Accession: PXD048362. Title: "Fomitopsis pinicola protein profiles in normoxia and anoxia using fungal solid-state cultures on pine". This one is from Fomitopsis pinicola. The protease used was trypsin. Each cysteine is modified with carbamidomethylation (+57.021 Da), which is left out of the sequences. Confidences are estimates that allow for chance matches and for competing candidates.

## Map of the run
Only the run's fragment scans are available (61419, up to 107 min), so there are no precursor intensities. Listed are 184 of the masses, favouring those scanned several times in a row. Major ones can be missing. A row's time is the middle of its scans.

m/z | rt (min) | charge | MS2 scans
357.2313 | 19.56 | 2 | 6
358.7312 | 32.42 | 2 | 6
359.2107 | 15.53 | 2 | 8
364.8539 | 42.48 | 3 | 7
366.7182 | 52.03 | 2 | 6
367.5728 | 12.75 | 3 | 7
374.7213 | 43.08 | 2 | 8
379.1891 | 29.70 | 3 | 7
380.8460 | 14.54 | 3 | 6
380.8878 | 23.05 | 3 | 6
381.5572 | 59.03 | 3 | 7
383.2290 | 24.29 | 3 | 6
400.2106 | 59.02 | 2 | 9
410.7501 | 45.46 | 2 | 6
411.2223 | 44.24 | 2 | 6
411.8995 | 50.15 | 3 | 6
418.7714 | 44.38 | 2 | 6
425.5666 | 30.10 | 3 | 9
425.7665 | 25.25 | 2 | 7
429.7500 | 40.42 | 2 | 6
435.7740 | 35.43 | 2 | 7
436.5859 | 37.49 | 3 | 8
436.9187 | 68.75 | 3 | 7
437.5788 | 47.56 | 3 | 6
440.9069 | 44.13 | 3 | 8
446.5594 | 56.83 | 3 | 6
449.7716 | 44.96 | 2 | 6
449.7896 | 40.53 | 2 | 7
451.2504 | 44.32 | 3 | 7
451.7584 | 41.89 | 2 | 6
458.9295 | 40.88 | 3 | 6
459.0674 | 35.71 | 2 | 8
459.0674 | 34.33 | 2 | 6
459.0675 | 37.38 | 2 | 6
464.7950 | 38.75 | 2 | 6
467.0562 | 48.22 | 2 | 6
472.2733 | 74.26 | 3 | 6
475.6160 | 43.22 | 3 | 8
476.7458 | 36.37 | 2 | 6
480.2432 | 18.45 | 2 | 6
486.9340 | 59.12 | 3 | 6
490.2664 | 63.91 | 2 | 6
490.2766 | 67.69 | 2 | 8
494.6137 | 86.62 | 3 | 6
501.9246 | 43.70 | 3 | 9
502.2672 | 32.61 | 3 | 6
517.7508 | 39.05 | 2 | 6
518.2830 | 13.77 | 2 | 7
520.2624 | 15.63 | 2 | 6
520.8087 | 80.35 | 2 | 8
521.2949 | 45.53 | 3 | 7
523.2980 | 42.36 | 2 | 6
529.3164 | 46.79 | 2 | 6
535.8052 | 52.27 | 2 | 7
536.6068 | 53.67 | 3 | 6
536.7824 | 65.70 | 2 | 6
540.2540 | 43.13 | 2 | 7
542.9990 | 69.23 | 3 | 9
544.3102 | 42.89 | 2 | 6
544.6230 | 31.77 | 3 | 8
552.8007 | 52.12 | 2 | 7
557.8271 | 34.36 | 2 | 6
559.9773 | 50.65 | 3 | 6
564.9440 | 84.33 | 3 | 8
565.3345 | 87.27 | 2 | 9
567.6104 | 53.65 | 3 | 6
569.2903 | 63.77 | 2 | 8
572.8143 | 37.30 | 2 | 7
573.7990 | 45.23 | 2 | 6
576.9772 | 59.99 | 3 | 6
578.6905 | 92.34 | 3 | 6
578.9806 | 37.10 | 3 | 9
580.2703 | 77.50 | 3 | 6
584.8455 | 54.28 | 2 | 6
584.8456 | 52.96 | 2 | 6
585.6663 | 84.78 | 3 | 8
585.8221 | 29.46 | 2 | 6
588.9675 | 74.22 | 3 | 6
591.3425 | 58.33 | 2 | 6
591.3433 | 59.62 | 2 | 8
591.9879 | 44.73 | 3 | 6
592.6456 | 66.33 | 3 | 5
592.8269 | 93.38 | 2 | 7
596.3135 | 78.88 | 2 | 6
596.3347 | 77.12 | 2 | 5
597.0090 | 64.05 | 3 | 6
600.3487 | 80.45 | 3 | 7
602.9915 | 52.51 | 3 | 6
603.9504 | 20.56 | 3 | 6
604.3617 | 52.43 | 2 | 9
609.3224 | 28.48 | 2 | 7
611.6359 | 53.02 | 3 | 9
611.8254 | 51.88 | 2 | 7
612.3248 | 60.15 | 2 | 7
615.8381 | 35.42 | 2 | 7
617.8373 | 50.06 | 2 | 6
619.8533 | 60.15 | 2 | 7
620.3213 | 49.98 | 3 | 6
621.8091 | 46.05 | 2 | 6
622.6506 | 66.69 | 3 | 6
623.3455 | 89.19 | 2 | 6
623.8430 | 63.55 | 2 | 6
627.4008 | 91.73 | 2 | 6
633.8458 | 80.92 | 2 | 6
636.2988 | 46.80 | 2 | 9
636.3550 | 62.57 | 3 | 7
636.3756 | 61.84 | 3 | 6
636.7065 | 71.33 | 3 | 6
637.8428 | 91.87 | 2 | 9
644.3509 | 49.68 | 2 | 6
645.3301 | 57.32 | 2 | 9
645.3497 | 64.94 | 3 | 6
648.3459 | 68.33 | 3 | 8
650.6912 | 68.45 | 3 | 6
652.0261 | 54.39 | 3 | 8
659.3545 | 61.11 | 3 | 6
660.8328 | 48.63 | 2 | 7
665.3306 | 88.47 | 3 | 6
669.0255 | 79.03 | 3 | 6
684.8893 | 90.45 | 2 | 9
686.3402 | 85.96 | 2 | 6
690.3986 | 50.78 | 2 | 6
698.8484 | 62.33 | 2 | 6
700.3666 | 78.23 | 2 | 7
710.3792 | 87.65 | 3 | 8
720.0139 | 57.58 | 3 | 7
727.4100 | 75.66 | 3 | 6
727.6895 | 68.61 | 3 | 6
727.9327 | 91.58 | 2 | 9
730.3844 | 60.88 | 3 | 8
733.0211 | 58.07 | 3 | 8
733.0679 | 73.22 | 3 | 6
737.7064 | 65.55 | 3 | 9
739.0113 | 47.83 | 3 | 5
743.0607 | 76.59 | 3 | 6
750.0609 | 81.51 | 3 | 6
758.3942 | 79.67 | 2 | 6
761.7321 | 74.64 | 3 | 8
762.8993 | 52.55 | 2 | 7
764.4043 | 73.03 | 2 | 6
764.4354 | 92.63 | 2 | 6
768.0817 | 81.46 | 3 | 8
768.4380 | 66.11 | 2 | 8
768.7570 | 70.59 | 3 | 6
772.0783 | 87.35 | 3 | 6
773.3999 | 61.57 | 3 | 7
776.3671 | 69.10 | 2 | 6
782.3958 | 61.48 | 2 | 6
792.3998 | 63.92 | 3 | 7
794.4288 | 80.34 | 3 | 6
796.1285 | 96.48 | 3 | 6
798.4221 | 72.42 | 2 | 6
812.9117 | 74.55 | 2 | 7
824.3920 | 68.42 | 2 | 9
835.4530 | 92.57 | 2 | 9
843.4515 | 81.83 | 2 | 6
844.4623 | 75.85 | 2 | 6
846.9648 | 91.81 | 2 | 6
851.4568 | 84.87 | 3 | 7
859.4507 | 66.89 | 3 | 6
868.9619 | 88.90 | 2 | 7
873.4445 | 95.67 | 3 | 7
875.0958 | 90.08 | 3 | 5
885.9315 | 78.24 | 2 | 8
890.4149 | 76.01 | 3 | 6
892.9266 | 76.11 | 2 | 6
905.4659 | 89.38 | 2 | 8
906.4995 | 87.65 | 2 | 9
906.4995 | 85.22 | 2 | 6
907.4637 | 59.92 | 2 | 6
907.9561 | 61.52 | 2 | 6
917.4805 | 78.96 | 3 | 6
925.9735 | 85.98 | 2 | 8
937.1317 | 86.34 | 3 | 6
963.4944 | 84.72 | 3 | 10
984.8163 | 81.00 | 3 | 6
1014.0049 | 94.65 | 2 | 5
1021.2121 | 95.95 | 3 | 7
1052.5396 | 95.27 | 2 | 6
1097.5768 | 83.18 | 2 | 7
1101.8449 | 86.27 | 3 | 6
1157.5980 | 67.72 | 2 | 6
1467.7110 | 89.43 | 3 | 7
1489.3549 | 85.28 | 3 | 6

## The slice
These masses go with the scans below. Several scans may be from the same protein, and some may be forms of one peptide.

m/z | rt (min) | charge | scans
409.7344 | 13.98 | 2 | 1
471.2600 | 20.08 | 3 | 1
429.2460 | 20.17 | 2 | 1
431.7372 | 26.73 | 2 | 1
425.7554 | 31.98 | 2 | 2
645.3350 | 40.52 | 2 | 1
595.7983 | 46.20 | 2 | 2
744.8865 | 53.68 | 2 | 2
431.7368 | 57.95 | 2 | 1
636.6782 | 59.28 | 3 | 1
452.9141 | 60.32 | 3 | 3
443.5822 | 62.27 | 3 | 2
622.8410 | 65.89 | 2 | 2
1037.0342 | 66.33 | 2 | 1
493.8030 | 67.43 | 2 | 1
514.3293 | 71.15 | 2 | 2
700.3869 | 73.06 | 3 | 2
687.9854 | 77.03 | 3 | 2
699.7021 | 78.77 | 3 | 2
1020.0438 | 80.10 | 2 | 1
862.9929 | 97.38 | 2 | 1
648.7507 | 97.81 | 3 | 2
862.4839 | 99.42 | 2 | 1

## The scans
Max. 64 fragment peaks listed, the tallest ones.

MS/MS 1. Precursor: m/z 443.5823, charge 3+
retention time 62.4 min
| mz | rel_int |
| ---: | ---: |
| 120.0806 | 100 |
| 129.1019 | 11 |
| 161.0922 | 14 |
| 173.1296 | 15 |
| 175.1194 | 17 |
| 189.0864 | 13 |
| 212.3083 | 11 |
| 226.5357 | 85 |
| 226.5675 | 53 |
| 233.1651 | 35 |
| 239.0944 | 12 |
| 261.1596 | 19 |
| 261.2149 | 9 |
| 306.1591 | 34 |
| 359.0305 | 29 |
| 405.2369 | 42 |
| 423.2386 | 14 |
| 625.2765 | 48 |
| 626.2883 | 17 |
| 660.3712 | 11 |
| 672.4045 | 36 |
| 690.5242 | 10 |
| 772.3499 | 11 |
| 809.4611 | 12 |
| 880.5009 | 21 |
Best candidate: TSLFAHGIDVLR
Reliability: 0.90
Labelled peaks:
120.0806 → immonium F
161.0922 → a2
175.1194 → y1
189.0864 → b2
405.2369 → y7 2+
672.4045 → y6
809.4611 → y7
880.5009 → y8

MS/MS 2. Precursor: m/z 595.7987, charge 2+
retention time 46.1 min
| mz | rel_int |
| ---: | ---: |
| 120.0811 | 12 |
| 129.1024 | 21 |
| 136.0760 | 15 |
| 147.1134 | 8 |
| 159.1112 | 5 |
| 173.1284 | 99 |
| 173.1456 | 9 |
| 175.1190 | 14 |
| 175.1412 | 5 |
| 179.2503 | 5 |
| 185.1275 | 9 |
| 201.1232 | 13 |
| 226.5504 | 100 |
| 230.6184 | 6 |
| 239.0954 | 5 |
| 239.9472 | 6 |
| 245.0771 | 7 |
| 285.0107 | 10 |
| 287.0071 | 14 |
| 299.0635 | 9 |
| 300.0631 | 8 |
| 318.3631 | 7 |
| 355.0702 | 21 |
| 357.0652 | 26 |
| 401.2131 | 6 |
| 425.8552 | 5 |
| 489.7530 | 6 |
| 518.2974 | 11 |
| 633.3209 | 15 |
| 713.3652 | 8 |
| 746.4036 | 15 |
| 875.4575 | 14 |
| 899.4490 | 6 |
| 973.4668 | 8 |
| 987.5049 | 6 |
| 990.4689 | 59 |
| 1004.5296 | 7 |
Best candidate: TVDELDTLER
Reliability: 0.99
Labelled peaks:
173.1284 → a2
175.1190 → y1
201.1232 → b2
518.2974 → y4
633.3209 → y5
746.4036 → y6
990.4689 → y8

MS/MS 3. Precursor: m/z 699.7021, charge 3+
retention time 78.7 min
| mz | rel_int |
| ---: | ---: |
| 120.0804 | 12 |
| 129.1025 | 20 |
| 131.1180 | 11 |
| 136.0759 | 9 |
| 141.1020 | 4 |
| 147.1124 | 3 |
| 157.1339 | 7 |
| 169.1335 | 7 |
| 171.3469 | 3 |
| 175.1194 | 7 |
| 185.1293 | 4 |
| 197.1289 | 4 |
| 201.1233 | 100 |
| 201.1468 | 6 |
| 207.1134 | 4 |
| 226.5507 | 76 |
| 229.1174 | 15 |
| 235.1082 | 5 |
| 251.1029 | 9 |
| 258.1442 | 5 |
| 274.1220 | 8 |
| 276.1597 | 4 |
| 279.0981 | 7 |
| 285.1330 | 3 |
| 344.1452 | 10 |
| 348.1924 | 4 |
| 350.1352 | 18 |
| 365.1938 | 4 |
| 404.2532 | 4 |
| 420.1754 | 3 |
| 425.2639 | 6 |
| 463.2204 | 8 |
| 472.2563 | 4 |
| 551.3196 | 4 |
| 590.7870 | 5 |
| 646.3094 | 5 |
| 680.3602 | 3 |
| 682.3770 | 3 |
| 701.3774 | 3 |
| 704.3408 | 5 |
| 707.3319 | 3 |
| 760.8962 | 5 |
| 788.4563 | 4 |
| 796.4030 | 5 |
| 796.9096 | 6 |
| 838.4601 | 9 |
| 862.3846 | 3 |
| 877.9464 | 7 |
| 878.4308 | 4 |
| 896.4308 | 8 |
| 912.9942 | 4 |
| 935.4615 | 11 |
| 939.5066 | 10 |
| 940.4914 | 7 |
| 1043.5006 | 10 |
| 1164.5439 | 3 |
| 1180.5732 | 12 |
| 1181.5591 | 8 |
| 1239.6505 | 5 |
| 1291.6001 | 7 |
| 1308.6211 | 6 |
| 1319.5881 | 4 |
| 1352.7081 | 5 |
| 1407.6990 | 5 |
Best candidate: LCPVFQLSNVTGAGLDHLR
Reliability: 0.90
Labelled peaks:
120.0804 → immonium F
175.1194 → y1
274.1220 → b2
425.2639 → y3
838.4601 → y8
939.5066 → y9
1239.6505 → y12
Apparently also in the isolation window: DIDYALVQHFSEEFKEK, charge 3, m/z 700.01; its peaks: y1 147.1124, b2 229.1174, b3 344.1452, y3 404.2532, y4 551.3196, y5 680.3602, y9 1180.5732, y10 1308.6211, y11 1407.6990

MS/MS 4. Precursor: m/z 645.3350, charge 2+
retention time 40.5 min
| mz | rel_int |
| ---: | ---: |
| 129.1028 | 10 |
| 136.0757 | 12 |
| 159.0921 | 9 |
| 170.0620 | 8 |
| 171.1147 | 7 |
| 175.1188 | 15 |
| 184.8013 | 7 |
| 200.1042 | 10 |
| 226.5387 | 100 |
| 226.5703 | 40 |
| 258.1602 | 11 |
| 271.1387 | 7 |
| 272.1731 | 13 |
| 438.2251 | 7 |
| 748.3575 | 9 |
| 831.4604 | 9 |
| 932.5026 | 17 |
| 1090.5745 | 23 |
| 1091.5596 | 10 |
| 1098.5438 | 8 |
Best candidate: none found

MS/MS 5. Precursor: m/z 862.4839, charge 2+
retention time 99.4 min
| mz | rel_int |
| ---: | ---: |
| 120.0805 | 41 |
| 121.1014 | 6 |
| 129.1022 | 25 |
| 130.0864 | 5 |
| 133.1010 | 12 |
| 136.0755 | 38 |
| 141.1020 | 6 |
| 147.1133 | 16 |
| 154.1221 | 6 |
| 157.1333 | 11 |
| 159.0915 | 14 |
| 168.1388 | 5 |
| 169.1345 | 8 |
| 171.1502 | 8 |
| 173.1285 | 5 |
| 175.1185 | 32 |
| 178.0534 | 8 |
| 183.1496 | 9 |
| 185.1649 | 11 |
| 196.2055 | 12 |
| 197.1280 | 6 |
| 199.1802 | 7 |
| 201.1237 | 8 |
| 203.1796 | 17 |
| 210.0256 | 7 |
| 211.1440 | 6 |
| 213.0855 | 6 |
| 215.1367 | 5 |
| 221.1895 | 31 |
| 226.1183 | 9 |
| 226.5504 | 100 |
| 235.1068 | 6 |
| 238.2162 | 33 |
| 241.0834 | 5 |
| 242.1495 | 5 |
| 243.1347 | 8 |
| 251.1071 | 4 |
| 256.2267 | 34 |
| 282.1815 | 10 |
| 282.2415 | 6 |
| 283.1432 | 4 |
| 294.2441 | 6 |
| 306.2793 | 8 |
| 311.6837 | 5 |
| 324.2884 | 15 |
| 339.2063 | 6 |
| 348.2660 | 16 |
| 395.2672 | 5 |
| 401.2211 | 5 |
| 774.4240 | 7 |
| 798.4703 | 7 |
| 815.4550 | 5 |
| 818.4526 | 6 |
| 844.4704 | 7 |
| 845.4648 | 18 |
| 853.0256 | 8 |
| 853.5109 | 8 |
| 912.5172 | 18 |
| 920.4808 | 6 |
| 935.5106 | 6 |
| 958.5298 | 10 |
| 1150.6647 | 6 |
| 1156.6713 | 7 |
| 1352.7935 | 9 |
Best candidate: (+42.01)-SEIPALLLASLNPSTR
Reliability: 0.30
Could also be: VPSQSIPGLAEAKDRR (0.05)
Another sequence also explains some of the peaks.
Labelled peaks under the best match:
175.1185 → y1
241.0834 → b2-H2O
774.4240 → y7
958.5298 → y9
1150.6647 → b11
1352.7935 → y13

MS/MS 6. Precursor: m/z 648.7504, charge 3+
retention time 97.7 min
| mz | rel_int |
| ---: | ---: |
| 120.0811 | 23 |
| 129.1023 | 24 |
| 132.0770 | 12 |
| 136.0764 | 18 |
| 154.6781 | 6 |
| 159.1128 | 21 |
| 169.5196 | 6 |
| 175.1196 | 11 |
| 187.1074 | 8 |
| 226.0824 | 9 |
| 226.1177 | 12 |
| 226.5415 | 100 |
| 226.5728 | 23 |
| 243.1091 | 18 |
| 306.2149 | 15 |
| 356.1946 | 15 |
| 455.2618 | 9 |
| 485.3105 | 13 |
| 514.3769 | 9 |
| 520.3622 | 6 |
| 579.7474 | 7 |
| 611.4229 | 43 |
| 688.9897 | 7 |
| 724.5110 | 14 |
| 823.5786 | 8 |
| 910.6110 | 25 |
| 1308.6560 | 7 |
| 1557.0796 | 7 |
Best candidate: NQLVKPQLLSVLPLLLR
Reliability: 0.99
Labelled peaks:
175.1196 → y1
226.0824 → b2-NH3
243.1091 → b2
306.2149 → y5 2+
356.1946 → b3
455.2618 → b4
514.3769 → y4
611.4229 → y5
724.5110 → y6
823.5786 → y7
910.6110 → y8

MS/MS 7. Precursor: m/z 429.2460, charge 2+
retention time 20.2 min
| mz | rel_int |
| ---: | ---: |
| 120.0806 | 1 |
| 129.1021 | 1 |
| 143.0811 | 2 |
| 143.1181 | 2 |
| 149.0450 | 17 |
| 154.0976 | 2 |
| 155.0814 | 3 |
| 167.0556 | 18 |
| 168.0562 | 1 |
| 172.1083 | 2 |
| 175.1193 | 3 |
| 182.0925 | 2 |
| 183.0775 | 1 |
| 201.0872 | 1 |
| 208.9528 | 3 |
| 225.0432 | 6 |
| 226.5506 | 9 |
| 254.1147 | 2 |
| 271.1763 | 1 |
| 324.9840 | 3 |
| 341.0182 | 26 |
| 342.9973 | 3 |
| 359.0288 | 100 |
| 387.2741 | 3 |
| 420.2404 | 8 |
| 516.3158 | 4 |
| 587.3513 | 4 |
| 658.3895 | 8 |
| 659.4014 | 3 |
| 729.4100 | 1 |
Best candidate: QAAAEVLR
Reliability: 0.99
Labelled peaks:
172.1083 → a2
175.1193 → y1
182.0925 → b2-H2O
183.0775 → b2-NH3
254.1147 → b3-NH3
271.1763 → y2-NH3
387.2741 → y3
420.2404 → p-H2O 2+
516.3158 → y4
587.3513 → y5
658.3895 → y6

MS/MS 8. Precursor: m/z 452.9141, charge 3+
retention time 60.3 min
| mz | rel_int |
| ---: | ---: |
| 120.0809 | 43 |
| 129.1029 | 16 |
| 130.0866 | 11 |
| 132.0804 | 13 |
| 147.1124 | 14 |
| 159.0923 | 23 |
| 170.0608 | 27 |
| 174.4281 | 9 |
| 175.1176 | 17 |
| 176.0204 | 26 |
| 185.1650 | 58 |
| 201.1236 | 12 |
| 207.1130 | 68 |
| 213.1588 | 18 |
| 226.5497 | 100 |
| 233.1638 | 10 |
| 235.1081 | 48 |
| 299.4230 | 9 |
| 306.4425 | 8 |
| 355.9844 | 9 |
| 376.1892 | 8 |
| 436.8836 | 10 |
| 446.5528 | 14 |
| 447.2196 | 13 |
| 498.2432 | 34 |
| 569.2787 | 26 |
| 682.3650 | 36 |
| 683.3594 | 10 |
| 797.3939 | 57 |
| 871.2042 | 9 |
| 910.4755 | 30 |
Best candidate: IVSFIDLAGHER
Reliability: 0.99
Labelled peaks:
120.0809 → immonium F
175.1176 → y1
185.1650 → a2
207.1130 → internal SF-CO
213.1588 → b2
235.1081 → internal SF
376.1892 → internal FID
498.2432 → y4
569.2787 → y5
682.3650 → y6
797.3939 → y7
910.4755 → y8

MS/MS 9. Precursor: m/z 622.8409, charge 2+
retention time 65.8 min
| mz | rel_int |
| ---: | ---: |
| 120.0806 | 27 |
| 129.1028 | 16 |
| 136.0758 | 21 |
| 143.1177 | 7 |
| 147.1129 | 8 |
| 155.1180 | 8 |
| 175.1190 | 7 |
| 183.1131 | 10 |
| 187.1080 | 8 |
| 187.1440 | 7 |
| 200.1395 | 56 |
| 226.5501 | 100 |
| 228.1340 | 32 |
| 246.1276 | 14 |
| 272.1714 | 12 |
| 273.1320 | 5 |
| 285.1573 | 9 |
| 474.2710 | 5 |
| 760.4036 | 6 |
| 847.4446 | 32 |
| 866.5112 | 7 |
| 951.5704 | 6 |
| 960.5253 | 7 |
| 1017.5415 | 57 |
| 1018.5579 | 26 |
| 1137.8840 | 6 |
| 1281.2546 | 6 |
Best candidate: NIGISNFNIPR
Reliability: 0.99
Labelled peaks:
120.0806 → immonium F
175.1190 → y1
200.1395 → a2
228.1340 → b2
272.1714 → y2
285.1573 → b3
760.4036 → y6
847.4446 → y7
960.5253 → y8
1017.5415 → y9

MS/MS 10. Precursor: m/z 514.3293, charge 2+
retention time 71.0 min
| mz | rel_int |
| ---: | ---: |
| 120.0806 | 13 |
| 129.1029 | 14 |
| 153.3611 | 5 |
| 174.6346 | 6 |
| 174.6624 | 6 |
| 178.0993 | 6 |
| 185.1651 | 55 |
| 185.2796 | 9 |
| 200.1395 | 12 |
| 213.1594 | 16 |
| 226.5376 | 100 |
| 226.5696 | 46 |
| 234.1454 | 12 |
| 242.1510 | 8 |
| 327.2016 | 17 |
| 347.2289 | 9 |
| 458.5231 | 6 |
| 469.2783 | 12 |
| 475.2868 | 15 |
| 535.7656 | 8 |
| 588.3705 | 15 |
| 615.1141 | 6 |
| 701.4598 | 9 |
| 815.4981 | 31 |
Best candidate: LVNILGAISK
Reliability: 0.99
Labelled peaks:
129.1029 → y1-H2O
185.1651 → a2
213.1594 → b2
234.1454 → y2
242.1510 → internal LGA
327.2016 → b3
347.2289 → y3
475.2868 → y5
588.3705 → y6
701.4598 → y7
815.4981 → y8

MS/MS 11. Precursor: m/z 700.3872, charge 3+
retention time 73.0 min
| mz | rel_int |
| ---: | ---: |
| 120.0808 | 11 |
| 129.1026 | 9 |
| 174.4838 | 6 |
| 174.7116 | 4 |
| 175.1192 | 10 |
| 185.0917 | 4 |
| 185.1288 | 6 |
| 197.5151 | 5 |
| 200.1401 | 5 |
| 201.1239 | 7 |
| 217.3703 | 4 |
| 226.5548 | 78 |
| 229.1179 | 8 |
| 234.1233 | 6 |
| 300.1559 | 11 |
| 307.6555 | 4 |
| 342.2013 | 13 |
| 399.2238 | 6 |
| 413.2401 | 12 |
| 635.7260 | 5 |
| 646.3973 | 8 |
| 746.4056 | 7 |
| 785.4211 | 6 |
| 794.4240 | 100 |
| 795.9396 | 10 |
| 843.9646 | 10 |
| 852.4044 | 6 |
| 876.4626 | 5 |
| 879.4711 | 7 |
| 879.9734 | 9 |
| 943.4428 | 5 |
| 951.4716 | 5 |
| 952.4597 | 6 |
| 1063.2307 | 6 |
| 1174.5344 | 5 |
Best candidate: LDLAVPSLGGAGVSTDTLTRR
Reliability: 0.90
Labelled peaks:
175.1192 → y1
185.0917 → internal PS
185.1288 → internal LA
201.1239 → a2
229.1179 → b2
300.1559 → internal DLA
342.2013 → b3
399.2238 → internal DLAV
413.2401 → b4
646.3973 → y5
785.4211 → y16-H2O 2+
794.4240 → y16 2+
843.9646 → y17 2+
879.4711 → y18 2+
879.9734 → y18 2+ iso1

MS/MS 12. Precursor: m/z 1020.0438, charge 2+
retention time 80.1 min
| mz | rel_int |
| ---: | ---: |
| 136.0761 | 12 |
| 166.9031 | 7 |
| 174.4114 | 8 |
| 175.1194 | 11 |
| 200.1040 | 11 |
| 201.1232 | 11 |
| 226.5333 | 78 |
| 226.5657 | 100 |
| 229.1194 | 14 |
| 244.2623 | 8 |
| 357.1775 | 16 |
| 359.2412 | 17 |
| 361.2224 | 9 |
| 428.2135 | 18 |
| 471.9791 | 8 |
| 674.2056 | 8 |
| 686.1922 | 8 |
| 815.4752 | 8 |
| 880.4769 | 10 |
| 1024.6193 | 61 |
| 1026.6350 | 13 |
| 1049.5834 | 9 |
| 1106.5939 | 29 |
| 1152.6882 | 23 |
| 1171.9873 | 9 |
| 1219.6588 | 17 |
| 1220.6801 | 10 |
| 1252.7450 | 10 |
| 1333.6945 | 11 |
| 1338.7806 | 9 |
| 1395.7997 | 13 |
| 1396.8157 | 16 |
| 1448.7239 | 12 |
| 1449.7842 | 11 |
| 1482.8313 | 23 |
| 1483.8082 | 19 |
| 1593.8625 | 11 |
Best candidate: DLQAESGSVQPILQVDAIR
Reliability: 0.99
Labelled peaks:
175.1194 → y1
201.1232 → a2
229.1194 → b2
357.1775 → b3
359.2412 → y3
428.2135 → b4
1024.6193 → y9
1338.7806 → y12
1395.7997 → y13
1482.8313 → y14
1593.8625 → y15-H2O

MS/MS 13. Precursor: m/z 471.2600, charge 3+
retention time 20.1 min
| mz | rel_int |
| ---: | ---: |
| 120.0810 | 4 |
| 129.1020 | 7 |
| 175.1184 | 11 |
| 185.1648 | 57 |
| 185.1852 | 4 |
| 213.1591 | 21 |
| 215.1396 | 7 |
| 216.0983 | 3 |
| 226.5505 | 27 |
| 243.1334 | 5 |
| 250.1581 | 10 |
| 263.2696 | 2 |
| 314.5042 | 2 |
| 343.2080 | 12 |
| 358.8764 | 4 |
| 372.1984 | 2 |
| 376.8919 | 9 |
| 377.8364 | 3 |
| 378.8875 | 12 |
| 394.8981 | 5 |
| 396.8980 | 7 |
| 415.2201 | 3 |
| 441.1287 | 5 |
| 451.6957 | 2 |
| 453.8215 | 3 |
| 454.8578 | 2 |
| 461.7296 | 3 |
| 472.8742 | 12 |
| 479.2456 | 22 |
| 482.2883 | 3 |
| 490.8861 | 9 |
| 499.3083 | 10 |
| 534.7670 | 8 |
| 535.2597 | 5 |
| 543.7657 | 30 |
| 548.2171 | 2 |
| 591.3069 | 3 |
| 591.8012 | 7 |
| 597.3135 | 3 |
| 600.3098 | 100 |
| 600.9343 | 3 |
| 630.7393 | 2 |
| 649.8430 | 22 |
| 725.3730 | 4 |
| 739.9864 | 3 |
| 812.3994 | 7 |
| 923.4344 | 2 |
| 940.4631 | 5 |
Best candidate: LVLEQSQDRPAR
Reliability: 0.99
Labelled peaks:
175.1184 → y1
185.1648 → a2
213.1591 → b2
215.1396 → internal LE-CO
216.0983 → internal QS
243.1334 → internal LE
250.1581 → y4 2+
343.2080 → y3
415.2201 → y7 2+
479.2456 → y8 2+
499.3083 → y4
534.7670 → y9-H2O 2+
543.7657 → y9 2+
591.3069 → y10-H2O 2+
591.8012 → y10-NH3 2+
597.3135 → y5-NH3
600.3098 → y10 2+
649.8430 → y11 2+
725.3730 → y6-NH3
812.3994 → y7-NH3
940.4631 → y8-NH3

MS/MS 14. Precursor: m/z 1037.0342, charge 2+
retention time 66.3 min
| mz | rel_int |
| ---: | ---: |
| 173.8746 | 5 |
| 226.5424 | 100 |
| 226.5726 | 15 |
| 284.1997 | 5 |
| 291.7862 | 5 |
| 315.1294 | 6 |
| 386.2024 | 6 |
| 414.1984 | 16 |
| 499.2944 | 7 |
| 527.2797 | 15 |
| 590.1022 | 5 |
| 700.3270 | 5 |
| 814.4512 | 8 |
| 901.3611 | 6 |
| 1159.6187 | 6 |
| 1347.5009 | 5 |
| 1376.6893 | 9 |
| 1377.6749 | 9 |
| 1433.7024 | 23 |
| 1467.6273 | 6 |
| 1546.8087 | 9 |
Best candidate: AGDAVLIGPDANGNFQSTVVK
Reliability: 0.90
Labelled peaks:
315.1294 → b4
386.2024 → a5
414.1984 → b5
527.2797 → b6
1376.6893 → y13
1433.7024 → y14
1546.8087 → y15

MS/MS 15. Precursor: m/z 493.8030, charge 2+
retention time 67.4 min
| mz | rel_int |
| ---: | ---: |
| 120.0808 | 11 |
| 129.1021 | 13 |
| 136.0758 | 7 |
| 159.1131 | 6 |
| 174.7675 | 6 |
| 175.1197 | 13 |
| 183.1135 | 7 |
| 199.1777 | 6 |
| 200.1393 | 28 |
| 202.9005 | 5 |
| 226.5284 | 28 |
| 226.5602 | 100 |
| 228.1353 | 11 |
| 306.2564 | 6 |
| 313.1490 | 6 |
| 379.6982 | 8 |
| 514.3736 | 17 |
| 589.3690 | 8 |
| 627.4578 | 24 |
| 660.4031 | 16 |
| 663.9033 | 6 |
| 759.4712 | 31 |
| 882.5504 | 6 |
Best candidate: NLVASLLTR
Reliability: 0.99
Labelled peaks:
175.1197 → y1
200.1393 → a2
228.1353 → b2
589.3690 → y5
660.4031 → y6
759.4712 → y7

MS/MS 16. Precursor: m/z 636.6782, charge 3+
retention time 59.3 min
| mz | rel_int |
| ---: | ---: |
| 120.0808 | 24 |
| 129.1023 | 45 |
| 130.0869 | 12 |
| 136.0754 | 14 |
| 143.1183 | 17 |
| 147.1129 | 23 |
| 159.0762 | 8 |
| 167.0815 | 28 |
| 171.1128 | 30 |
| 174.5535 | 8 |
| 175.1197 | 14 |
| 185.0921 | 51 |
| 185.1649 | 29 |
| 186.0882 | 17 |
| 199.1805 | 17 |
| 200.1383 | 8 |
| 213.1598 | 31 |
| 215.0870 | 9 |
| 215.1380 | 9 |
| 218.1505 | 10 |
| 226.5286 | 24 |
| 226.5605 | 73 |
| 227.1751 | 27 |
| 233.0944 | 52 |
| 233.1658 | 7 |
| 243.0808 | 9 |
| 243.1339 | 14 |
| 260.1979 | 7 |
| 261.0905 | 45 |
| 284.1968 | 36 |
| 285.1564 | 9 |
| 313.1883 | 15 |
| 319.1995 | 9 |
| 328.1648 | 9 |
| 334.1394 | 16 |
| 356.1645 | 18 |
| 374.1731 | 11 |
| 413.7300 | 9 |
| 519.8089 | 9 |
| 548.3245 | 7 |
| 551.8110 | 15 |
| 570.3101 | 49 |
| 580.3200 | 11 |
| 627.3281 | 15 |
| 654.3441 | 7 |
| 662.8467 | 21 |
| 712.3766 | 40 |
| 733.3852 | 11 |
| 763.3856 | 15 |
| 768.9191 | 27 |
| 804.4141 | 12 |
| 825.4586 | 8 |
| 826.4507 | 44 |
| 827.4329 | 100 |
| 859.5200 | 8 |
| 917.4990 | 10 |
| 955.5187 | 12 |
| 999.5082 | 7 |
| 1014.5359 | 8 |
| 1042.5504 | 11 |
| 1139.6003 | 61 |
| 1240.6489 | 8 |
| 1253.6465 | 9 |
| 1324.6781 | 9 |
Best candidate: unidentified
Seems to contain ions of: EMIIVANPSKPFTYTAK, charge 3, m/z 637.34; its peaks: y1 147.1129, y2 218.1505, b2 261.0905, y3 319.1995, b3 374.1731, y7 827.4329, y8 955.5187, y9 1042.5504, y11 1253.6465

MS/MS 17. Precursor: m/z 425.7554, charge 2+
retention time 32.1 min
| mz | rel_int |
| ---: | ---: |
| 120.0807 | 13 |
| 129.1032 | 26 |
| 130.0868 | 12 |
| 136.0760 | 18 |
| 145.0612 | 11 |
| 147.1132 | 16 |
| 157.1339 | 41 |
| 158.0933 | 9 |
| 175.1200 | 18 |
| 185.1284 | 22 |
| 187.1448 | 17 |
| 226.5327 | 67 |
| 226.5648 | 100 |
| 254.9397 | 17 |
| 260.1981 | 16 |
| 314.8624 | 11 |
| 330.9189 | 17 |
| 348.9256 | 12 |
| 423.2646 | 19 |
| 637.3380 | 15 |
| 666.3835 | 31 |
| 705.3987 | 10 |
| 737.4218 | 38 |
Best candidate: LAGSVYLK
Reliability: 0.90
Labelled peaks:
129.1032 → y1-H2O
130.0868 → y1-NH3
136.0760 → immonium Y
147.1132 → y1
157.1339 → a2
185.1284 → b2
260.1981 → y2
423.2646 → y3
666.3835 → y6
737.4218 → y7

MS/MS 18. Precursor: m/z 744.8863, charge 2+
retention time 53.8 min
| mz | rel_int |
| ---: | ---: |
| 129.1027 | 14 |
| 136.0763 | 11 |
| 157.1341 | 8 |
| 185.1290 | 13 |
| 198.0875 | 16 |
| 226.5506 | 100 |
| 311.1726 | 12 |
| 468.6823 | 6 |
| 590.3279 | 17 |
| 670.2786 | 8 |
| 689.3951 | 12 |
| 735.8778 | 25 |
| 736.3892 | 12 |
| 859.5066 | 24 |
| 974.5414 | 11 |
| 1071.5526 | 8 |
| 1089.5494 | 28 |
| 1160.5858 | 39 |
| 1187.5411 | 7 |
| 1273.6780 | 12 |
Best candidate: QSIADDGLVSQSLR
Reliability: 0.99
Labelled peaks:
157.1341 → internal IA-CO
185.1290 → internal IA
198.0875 → b2-H2O
311.1726 → b3-H2O
590.3279 → y5
670.2786 → b7-NH3
689.3951 → y6
735.8778 → p-H2O 2+
859.5066 → y8
974.5414 → y9
1071.5526 → y10-H2O
1089.5494 → y10
1160.5858 → y11
1273.6780 → y12

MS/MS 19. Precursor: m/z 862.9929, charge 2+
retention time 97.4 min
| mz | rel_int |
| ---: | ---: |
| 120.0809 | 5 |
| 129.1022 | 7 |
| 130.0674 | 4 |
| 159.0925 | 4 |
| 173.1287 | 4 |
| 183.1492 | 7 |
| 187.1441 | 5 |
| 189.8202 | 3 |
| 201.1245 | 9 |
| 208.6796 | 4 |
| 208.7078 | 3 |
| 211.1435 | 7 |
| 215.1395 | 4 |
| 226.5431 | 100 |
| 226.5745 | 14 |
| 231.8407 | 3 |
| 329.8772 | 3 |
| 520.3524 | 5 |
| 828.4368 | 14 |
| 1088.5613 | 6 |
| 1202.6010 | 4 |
Best candidate: SLLPILLM(+15.99)PAAWQQK
Reliability: 0.60
Labelled peaks:
129.1022 → y1-H2O
159.0925 → immonium W
173.1287 → a2
201.1245 → b2
828.4368 → y7
1088.5613 → y9

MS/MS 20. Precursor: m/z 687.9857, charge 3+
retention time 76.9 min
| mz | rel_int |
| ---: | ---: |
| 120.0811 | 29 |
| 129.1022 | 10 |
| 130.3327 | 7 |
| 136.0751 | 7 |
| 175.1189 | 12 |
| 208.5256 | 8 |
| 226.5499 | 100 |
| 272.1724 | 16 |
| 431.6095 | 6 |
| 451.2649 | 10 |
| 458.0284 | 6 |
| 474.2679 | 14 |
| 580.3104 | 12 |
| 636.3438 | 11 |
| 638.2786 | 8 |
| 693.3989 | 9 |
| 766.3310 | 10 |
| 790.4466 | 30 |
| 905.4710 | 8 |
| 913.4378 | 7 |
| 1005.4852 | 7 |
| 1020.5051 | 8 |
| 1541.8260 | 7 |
Best candidate: EHEIEQFEDDPLEYIR
Reliability: 0.99
Labelled peaks:
120.0811 → immonium F
136.0751 → immonium Y
175.1189 → y1
451.2649 → y3
580.3104 → y4
638.2786 → b5
693.3989 → y5
766.3310 → b6
790.4466 → y6
905.4710 → y7
1020.5051 → y8

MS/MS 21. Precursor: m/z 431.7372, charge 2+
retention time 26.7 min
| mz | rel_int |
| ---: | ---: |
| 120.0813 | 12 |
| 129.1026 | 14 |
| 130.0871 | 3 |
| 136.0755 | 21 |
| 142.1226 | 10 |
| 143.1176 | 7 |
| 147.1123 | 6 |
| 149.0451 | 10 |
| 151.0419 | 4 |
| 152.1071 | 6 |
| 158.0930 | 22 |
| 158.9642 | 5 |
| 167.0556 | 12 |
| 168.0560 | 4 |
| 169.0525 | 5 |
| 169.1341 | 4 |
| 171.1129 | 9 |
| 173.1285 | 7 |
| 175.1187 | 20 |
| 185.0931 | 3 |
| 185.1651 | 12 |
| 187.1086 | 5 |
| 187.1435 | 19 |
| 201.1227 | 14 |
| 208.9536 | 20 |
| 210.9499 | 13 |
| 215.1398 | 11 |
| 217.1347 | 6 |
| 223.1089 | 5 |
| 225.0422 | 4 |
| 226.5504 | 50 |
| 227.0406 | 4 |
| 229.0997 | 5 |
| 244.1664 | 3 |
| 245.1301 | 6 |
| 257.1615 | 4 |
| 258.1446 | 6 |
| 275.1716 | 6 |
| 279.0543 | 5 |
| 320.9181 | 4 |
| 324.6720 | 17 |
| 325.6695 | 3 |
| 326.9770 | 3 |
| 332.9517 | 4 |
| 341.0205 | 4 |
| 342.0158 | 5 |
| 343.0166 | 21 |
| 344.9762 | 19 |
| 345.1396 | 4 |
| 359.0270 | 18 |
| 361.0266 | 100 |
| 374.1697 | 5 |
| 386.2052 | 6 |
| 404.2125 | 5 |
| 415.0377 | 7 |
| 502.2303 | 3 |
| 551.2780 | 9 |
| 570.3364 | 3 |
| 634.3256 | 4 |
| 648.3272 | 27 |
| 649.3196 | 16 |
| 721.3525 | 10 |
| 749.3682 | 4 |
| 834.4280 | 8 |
Best candidate: LTPFEQK
Reliability: 0.95
Labelled peaks:
120.0813 → immonium F
129.1026 → y1-H2O
130.0871 → y1-NH3
147.1123 → y1
187.1435 → a2
215.1398 → b2
257.1615 → y2-H2O
258.1446 → y2-NH3
275.1716 → y2
324.6720 → y5 2+
386.2052 → y3-H2O
404.2125 → y3
551.2780 → y4
648.3272 → y5
749.3682 → y6

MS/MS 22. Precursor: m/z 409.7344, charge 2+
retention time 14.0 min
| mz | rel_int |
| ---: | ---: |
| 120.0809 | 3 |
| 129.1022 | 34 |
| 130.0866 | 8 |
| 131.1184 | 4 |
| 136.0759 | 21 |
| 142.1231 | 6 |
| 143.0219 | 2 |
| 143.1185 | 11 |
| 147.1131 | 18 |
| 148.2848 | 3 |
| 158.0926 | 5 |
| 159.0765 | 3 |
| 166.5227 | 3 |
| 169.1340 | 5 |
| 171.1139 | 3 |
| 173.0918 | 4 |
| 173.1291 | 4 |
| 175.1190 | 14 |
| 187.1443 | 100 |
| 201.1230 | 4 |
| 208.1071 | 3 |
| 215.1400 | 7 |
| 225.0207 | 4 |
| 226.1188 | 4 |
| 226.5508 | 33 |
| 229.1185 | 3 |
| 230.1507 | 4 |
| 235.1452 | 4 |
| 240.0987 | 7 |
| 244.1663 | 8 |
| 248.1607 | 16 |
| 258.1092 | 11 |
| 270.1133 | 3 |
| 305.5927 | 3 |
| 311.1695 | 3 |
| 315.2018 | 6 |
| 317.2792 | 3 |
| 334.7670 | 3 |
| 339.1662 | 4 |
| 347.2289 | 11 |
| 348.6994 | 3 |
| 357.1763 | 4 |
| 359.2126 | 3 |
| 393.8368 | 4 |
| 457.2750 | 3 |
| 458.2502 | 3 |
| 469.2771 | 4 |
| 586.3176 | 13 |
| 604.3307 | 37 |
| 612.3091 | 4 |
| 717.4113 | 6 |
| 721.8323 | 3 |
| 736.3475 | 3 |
Best candidate: TIEQVTK
Reliability: 0.95
Labelled peaks:
129.1022 → y1-H2O
130.0866 → y1-NH3
147.1131 → y1
173.1291 → internal VT-CO
187.1443 → a2
201.1230 → internal VT
215.1400 → b2
230.1507 → y2-H2O
240.0987 → internal EQ-H2O
248.1607 → y2
258.1092 → internal EQ
339.1662 → internal EQV-H2O
347.2289 → y3
357.1763 → internal EQV
359.2126 → y6 2+
457.2750 → y4-H2O
586.3176 → y5-H2O
604.3307 → y5
717.4113 → y6

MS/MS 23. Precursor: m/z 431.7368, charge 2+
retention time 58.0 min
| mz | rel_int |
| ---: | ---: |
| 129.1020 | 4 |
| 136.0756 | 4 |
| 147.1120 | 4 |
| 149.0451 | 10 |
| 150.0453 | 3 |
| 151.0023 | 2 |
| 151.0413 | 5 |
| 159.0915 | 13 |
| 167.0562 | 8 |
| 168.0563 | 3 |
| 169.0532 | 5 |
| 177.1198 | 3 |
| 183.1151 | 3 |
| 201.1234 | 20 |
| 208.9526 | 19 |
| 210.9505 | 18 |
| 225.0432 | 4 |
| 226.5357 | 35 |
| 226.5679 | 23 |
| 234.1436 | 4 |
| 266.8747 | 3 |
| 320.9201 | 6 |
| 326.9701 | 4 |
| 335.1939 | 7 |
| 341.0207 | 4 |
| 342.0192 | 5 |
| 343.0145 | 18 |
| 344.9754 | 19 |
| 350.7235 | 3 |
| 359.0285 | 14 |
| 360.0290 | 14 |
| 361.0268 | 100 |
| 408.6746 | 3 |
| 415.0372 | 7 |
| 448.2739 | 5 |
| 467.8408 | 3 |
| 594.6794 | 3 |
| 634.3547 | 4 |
Best candidate: DLWLTSK
Reliability: 0.65
Could also be: DIWLTSK (0.25)
Mass alone cannot separate the I and L versions.
Labelled peaks under the best match:
129.1020 → y1-H2O
147.1120 → y1
159.0915 → immonium W
201.1234 → a2
234.1436 → y2
335.1939 → y3
448.2739 → y4
634.3547 → y5

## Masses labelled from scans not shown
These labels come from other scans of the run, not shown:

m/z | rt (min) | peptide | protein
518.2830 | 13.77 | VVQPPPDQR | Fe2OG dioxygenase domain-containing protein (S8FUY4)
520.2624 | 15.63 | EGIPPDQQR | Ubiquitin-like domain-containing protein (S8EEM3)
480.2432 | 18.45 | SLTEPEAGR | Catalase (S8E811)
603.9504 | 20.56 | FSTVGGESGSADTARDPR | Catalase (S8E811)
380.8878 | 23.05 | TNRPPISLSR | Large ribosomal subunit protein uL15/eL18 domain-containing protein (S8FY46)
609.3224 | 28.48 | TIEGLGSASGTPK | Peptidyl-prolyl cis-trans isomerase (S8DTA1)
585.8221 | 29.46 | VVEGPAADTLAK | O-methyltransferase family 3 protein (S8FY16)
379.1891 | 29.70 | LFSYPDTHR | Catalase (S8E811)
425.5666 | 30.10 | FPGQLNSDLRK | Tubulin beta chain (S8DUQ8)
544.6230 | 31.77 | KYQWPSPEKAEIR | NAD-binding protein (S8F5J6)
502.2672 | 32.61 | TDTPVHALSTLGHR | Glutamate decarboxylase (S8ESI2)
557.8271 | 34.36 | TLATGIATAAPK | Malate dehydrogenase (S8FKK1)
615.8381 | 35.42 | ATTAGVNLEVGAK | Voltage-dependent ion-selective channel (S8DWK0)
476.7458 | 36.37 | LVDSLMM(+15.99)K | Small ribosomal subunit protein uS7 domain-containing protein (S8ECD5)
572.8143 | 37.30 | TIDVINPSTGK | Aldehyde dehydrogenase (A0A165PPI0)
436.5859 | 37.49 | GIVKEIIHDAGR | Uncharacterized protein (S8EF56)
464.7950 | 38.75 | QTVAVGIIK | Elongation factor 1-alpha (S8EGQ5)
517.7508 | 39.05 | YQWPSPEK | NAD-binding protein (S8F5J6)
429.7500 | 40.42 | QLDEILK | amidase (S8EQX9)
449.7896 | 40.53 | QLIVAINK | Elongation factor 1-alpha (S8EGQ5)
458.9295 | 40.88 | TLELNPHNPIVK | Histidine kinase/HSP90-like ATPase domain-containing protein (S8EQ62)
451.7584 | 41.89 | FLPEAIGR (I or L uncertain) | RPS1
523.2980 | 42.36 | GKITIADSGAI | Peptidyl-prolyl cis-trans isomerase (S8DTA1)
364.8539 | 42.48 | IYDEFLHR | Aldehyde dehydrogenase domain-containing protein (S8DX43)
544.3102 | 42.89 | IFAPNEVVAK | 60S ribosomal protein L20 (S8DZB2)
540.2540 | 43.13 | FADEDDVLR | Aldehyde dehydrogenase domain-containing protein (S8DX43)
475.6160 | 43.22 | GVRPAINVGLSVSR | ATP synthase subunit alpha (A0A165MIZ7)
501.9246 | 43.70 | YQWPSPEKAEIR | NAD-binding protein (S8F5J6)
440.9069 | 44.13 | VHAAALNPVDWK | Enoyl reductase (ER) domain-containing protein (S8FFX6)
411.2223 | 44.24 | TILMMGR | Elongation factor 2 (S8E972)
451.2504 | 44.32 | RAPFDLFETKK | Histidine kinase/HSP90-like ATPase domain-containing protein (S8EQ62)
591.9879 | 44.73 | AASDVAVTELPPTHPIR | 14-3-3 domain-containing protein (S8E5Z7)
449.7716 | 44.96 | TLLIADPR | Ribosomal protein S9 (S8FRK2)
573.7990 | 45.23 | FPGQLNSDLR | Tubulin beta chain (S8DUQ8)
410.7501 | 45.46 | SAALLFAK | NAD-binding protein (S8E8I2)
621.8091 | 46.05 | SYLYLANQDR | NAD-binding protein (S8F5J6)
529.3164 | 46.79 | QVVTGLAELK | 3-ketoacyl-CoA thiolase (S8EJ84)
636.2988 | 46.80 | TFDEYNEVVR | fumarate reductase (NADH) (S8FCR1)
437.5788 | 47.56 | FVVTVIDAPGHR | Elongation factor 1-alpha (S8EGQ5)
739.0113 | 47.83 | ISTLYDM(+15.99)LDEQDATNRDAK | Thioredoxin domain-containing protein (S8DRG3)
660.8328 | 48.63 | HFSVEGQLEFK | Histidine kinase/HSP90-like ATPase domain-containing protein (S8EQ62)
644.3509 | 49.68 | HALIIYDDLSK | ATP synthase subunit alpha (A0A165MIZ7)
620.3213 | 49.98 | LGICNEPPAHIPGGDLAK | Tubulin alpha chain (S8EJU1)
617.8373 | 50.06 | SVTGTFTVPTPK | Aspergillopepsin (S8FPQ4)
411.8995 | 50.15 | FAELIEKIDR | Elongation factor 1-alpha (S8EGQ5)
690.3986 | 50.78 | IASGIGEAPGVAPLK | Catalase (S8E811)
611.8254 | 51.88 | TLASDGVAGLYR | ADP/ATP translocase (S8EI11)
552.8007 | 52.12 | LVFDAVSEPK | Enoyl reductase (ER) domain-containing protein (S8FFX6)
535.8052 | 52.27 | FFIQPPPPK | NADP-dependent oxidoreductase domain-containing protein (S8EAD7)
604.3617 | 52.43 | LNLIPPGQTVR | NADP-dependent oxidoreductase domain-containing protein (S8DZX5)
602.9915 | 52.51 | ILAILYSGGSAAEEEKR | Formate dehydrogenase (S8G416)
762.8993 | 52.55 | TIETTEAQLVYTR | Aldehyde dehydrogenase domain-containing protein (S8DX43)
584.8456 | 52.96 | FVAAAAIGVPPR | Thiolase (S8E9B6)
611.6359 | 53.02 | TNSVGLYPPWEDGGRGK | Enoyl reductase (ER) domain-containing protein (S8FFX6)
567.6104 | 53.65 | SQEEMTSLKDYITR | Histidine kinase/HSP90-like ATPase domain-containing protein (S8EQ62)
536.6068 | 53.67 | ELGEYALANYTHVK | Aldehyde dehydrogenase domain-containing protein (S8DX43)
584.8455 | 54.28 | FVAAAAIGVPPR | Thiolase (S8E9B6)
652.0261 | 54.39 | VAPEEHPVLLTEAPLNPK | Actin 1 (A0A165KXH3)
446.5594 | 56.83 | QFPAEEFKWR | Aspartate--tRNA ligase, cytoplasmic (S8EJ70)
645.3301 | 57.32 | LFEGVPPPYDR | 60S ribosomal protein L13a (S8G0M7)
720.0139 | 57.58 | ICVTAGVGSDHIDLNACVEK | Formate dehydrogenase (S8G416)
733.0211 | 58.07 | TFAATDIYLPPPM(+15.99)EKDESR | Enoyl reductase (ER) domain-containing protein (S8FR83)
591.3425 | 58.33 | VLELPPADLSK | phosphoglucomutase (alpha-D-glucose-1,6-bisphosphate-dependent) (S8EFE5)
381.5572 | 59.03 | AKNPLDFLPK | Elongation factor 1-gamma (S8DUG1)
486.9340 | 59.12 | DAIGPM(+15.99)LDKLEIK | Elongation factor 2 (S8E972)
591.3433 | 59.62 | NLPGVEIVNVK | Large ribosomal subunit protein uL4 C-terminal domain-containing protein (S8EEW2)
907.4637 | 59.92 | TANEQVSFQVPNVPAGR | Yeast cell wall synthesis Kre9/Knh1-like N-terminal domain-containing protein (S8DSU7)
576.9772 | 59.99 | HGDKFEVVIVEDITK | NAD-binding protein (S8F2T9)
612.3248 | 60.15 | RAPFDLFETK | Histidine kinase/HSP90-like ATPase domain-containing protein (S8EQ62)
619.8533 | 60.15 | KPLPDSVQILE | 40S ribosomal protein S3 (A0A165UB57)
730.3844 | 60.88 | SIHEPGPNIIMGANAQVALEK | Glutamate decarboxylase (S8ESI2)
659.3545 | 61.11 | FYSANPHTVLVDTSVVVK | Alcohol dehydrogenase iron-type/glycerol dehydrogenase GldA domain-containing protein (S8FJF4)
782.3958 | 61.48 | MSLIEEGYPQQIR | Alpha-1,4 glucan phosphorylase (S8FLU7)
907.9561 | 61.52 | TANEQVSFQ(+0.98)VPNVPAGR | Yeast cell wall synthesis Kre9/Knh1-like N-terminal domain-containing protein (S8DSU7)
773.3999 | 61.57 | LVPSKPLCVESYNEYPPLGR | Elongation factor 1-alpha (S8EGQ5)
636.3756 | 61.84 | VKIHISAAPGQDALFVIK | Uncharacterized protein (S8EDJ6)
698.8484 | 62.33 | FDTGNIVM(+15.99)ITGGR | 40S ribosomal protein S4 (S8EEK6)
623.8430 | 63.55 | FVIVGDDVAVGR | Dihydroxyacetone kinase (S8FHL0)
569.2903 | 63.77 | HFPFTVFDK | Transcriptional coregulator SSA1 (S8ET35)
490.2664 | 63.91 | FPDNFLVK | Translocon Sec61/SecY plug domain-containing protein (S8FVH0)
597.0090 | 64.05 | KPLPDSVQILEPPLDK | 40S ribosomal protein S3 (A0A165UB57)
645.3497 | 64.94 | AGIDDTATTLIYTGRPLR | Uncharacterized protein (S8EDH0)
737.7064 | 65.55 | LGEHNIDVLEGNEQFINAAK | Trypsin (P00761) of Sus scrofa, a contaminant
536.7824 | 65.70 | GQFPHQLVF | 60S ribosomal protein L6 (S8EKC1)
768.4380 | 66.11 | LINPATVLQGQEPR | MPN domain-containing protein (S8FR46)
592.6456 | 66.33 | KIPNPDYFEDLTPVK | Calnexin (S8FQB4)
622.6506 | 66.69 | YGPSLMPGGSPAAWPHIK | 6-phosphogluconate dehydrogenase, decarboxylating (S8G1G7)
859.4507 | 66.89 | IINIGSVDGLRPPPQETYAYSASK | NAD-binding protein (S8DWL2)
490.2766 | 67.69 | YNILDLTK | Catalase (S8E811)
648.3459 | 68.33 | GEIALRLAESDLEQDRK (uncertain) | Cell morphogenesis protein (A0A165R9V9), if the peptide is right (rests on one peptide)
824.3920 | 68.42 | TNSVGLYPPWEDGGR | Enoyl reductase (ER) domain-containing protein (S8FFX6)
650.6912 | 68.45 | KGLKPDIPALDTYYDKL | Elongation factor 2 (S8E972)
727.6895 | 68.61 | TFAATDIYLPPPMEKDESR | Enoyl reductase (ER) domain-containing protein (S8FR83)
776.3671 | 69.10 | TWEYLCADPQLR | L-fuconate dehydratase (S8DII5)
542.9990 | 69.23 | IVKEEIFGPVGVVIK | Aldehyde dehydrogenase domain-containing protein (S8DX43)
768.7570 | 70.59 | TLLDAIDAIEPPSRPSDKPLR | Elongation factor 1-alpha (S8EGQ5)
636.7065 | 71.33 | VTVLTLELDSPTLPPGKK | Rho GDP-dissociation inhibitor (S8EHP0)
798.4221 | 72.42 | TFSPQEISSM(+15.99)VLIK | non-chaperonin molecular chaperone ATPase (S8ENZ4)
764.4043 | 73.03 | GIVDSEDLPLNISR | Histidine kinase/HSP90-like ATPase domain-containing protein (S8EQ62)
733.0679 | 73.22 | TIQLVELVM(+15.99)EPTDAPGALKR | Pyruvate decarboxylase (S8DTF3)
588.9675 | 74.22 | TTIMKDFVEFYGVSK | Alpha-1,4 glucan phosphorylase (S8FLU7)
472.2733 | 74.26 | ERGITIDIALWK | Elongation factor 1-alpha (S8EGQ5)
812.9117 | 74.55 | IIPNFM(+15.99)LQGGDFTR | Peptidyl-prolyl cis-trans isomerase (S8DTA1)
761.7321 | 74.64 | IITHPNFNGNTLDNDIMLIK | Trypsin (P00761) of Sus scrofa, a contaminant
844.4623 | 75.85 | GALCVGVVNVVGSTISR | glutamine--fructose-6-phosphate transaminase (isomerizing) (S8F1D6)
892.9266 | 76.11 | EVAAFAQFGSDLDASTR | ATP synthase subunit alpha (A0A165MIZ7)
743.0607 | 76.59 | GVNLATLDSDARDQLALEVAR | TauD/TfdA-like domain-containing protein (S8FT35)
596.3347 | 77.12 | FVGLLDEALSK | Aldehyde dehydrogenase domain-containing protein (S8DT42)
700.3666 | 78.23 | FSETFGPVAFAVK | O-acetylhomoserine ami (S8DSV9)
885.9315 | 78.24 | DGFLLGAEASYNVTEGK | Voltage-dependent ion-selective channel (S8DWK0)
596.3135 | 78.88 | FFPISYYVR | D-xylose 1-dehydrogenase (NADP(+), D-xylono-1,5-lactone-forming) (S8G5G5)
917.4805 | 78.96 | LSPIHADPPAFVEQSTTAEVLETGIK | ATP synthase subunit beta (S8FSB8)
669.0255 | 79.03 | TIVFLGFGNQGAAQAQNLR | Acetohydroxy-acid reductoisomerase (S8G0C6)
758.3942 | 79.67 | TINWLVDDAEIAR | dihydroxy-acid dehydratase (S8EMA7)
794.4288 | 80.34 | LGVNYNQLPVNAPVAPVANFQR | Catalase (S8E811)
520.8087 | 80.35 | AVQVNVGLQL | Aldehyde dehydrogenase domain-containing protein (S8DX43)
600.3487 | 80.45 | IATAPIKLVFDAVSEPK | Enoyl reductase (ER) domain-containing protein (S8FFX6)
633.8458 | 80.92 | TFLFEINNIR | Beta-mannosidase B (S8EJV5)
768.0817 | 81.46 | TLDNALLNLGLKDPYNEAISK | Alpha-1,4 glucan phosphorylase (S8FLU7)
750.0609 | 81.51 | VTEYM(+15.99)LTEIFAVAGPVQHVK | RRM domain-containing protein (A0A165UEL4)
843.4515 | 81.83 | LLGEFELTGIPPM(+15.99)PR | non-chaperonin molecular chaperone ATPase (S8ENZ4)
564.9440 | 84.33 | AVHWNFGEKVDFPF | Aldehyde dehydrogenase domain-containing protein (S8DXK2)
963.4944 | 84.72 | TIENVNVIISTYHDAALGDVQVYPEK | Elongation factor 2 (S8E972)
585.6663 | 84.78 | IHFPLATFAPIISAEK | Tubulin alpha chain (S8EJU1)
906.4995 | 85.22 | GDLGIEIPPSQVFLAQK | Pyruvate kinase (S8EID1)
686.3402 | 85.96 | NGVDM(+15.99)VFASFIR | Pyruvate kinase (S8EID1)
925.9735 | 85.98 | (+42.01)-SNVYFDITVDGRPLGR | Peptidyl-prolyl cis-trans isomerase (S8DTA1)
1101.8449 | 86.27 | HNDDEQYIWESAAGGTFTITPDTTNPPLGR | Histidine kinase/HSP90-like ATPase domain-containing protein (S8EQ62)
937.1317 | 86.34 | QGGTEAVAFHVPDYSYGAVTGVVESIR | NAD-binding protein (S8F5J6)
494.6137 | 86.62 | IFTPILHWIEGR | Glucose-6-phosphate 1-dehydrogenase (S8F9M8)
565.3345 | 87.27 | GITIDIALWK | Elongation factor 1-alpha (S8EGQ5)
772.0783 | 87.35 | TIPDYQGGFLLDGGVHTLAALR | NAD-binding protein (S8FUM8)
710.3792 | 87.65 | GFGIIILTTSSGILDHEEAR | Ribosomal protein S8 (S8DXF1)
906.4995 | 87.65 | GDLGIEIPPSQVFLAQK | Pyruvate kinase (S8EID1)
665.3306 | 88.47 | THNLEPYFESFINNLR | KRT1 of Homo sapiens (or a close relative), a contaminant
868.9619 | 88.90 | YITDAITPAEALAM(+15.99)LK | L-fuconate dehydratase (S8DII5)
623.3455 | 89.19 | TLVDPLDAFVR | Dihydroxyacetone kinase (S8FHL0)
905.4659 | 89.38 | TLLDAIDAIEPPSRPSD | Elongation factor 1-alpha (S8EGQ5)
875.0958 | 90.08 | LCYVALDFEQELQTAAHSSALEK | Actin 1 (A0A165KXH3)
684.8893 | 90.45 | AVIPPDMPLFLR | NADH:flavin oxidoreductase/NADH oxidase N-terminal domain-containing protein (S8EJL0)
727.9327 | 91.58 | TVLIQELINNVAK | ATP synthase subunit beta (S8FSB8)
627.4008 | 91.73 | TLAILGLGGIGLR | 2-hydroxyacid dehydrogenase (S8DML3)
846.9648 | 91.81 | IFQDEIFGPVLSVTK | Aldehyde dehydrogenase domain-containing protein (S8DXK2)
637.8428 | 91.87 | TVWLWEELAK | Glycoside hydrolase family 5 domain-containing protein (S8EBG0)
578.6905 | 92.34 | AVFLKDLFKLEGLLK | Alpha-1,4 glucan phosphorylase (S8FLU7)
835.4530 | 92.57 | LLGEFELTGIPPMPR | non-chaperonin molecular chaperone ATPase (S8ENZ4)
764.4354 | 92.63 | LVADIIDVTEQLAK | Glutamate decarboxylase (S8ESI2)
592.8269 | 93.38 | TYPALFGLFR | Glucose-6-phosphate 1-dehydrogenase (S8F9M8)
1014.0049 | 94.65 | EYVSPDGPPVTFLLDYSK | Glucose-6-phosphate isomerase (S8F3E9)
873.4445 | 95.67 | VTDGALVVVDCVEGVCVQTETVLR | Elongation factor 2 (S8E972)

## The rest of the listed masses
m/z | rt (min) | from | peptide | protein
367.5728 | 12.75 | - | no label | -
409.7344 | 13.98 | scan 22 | TIEQVTK | Tr-type G domain-containing protein (S8DYU7)
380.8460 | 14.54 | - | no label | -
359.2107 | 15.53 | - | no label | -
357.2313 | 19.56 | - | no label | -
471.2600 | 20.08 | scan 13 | LVLEQSQDRPAR | Importin N-terminal domain-containing protein (S8DQW8)
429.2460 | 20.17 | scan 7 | QAAAEVLR | Importin N-terminal domain-containing protein (S8DQW8)
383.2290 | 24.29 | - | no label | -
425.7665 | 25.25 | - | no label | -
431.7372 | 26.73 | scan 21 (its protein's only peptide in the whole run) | LTPFEQK | Ribosomal protein L29 (S8F1K9) (rests on one peptide)
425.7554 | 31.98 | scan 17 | LAGSVYLK | Importin N-terminal domain-containing protein (S8DQW8)
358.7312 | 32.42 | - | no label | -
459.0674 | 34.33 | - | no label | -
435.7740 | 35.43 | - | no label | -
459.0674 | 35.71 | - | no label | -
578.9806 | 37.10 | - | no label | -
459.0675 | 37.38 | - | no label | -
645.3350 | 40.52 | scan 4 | no label | -
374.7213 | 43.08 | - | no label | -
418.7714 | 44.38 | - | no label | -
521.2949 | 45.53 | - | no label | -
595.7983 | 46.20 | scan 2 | TVDELDTLER | Tr-type G domain-containing protein (S8DYU7)
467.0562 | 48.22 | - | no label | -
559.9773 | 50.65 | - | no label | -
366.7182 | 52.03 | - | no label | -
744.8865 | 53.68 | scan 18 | QSIADDGLVSQSLR | Importin N-terminal domain-containing protein (S8DQW8)
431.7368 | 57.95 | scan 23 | DLWLTSK (I or L uncertain) | Aldo/keto reductase (A0A165QKA8)
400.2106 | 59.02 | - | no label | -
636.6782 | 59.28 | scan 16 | no label | -
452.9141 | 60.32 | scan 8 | IVSFIDLAGHER | Tr-type G domain-containing protein (S8DYU7)
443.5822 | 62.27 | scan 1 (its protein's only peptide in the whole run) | TSLFAHGIDVLR | ARM repeat-containing protein (A0A165TQL1) (rests on one peptide)
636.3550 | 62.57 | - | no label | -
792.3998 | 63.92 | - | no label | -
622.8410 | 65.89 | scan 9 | NIGISNFNIPR | Aldo/keto reductase (A0A165QKA8)
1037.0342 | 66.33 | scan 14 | AGDAVLIGPDANGNFQSTVVK | Tr-type G domain-containing protein (S8DYU7)
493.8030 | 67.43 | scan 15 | NLVASLLTR | Tr-type G domain-containing protein (S8DYU7)
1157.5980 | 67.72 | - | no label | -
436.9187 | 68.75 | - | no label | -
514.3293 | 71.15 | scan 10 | LVNILGAISK | Importin N-terminal domain-containing protein (S8DQW8)
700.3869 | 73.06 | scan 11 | LDLAVPSLGGAGVSTDTLTRR | Importin N-terminal domain-containing protein (S8DQW8)
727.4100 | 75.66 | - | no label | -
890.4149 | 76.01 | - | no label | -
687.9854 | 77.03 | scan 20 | EHEIEQFEDDPLEYIR | Importin N-terminal domain-containing protein (S8DQW8)
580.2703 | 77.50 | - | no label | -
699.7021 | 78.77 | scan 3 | LCPVFQLSNVTGAGLDHLR | Tr-type G domain-containing protein (S8DYU7)
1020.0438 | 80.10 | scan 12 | DLQAESGSVQPILQVDAIR | Importin N-terminal domain-containing protein (S8DQW8)
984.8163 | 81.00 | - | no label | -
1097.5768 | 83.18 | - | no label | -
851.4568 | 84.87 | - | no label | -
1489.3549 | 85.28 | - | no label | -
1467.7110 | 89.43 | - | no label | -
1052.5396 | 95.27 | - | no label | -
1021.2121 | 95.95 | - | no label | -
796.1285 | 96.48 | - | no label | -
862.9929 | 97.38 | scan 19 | SLLPILLM(+15.99)PAAWQQK (uncertain) | Importin N-terminal domain-containing protein (S8DQW8), if the peptide is right
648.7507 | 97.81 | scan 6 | NQLVKPQLLSVLPLLLR | Importin N-terminal domain-containing protein (S8DQW8)
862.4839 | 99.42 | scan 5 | (+42.01)-SEIPALLLASLNPSTR (only a guess) | Importin N-terminal domain-containing protein (S8DQW8), if the peptide is right

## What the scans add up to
- Scans 2, 3, 8, 14, 15 and 22: 6 peptides of Tr-type G domain-containing protein (FOMPIDRAFT_1052102, S8DYU7, Fomitopsis schrenkii). These scans cover residues 100-108, 146-155, 288-299, 357-363, 395-413 and 463-483 of its 617 residues.
- Scans 6, 7, 10, 11, 12, 13, 17, 18 and 20: 9 peptides of Importin N-terminal domain-containing protein (FOMPIDRAFT_1025652, S8DQW8, Fomitopsis schrenkii). These scans cover residues 40-59, 306-319, 356-400, 478-496, 503-519 and 611-620 of its 989 residues. Scans 5 and 19 may belong here too.
- Scans 9 and 23: 2 peptides of Aldo/keto reductase (DAEQUDRAFT_669317, A0A165QKA8, Daedalea quercina). These scans cover residues 87-93 and 164-174 of its 319 residues.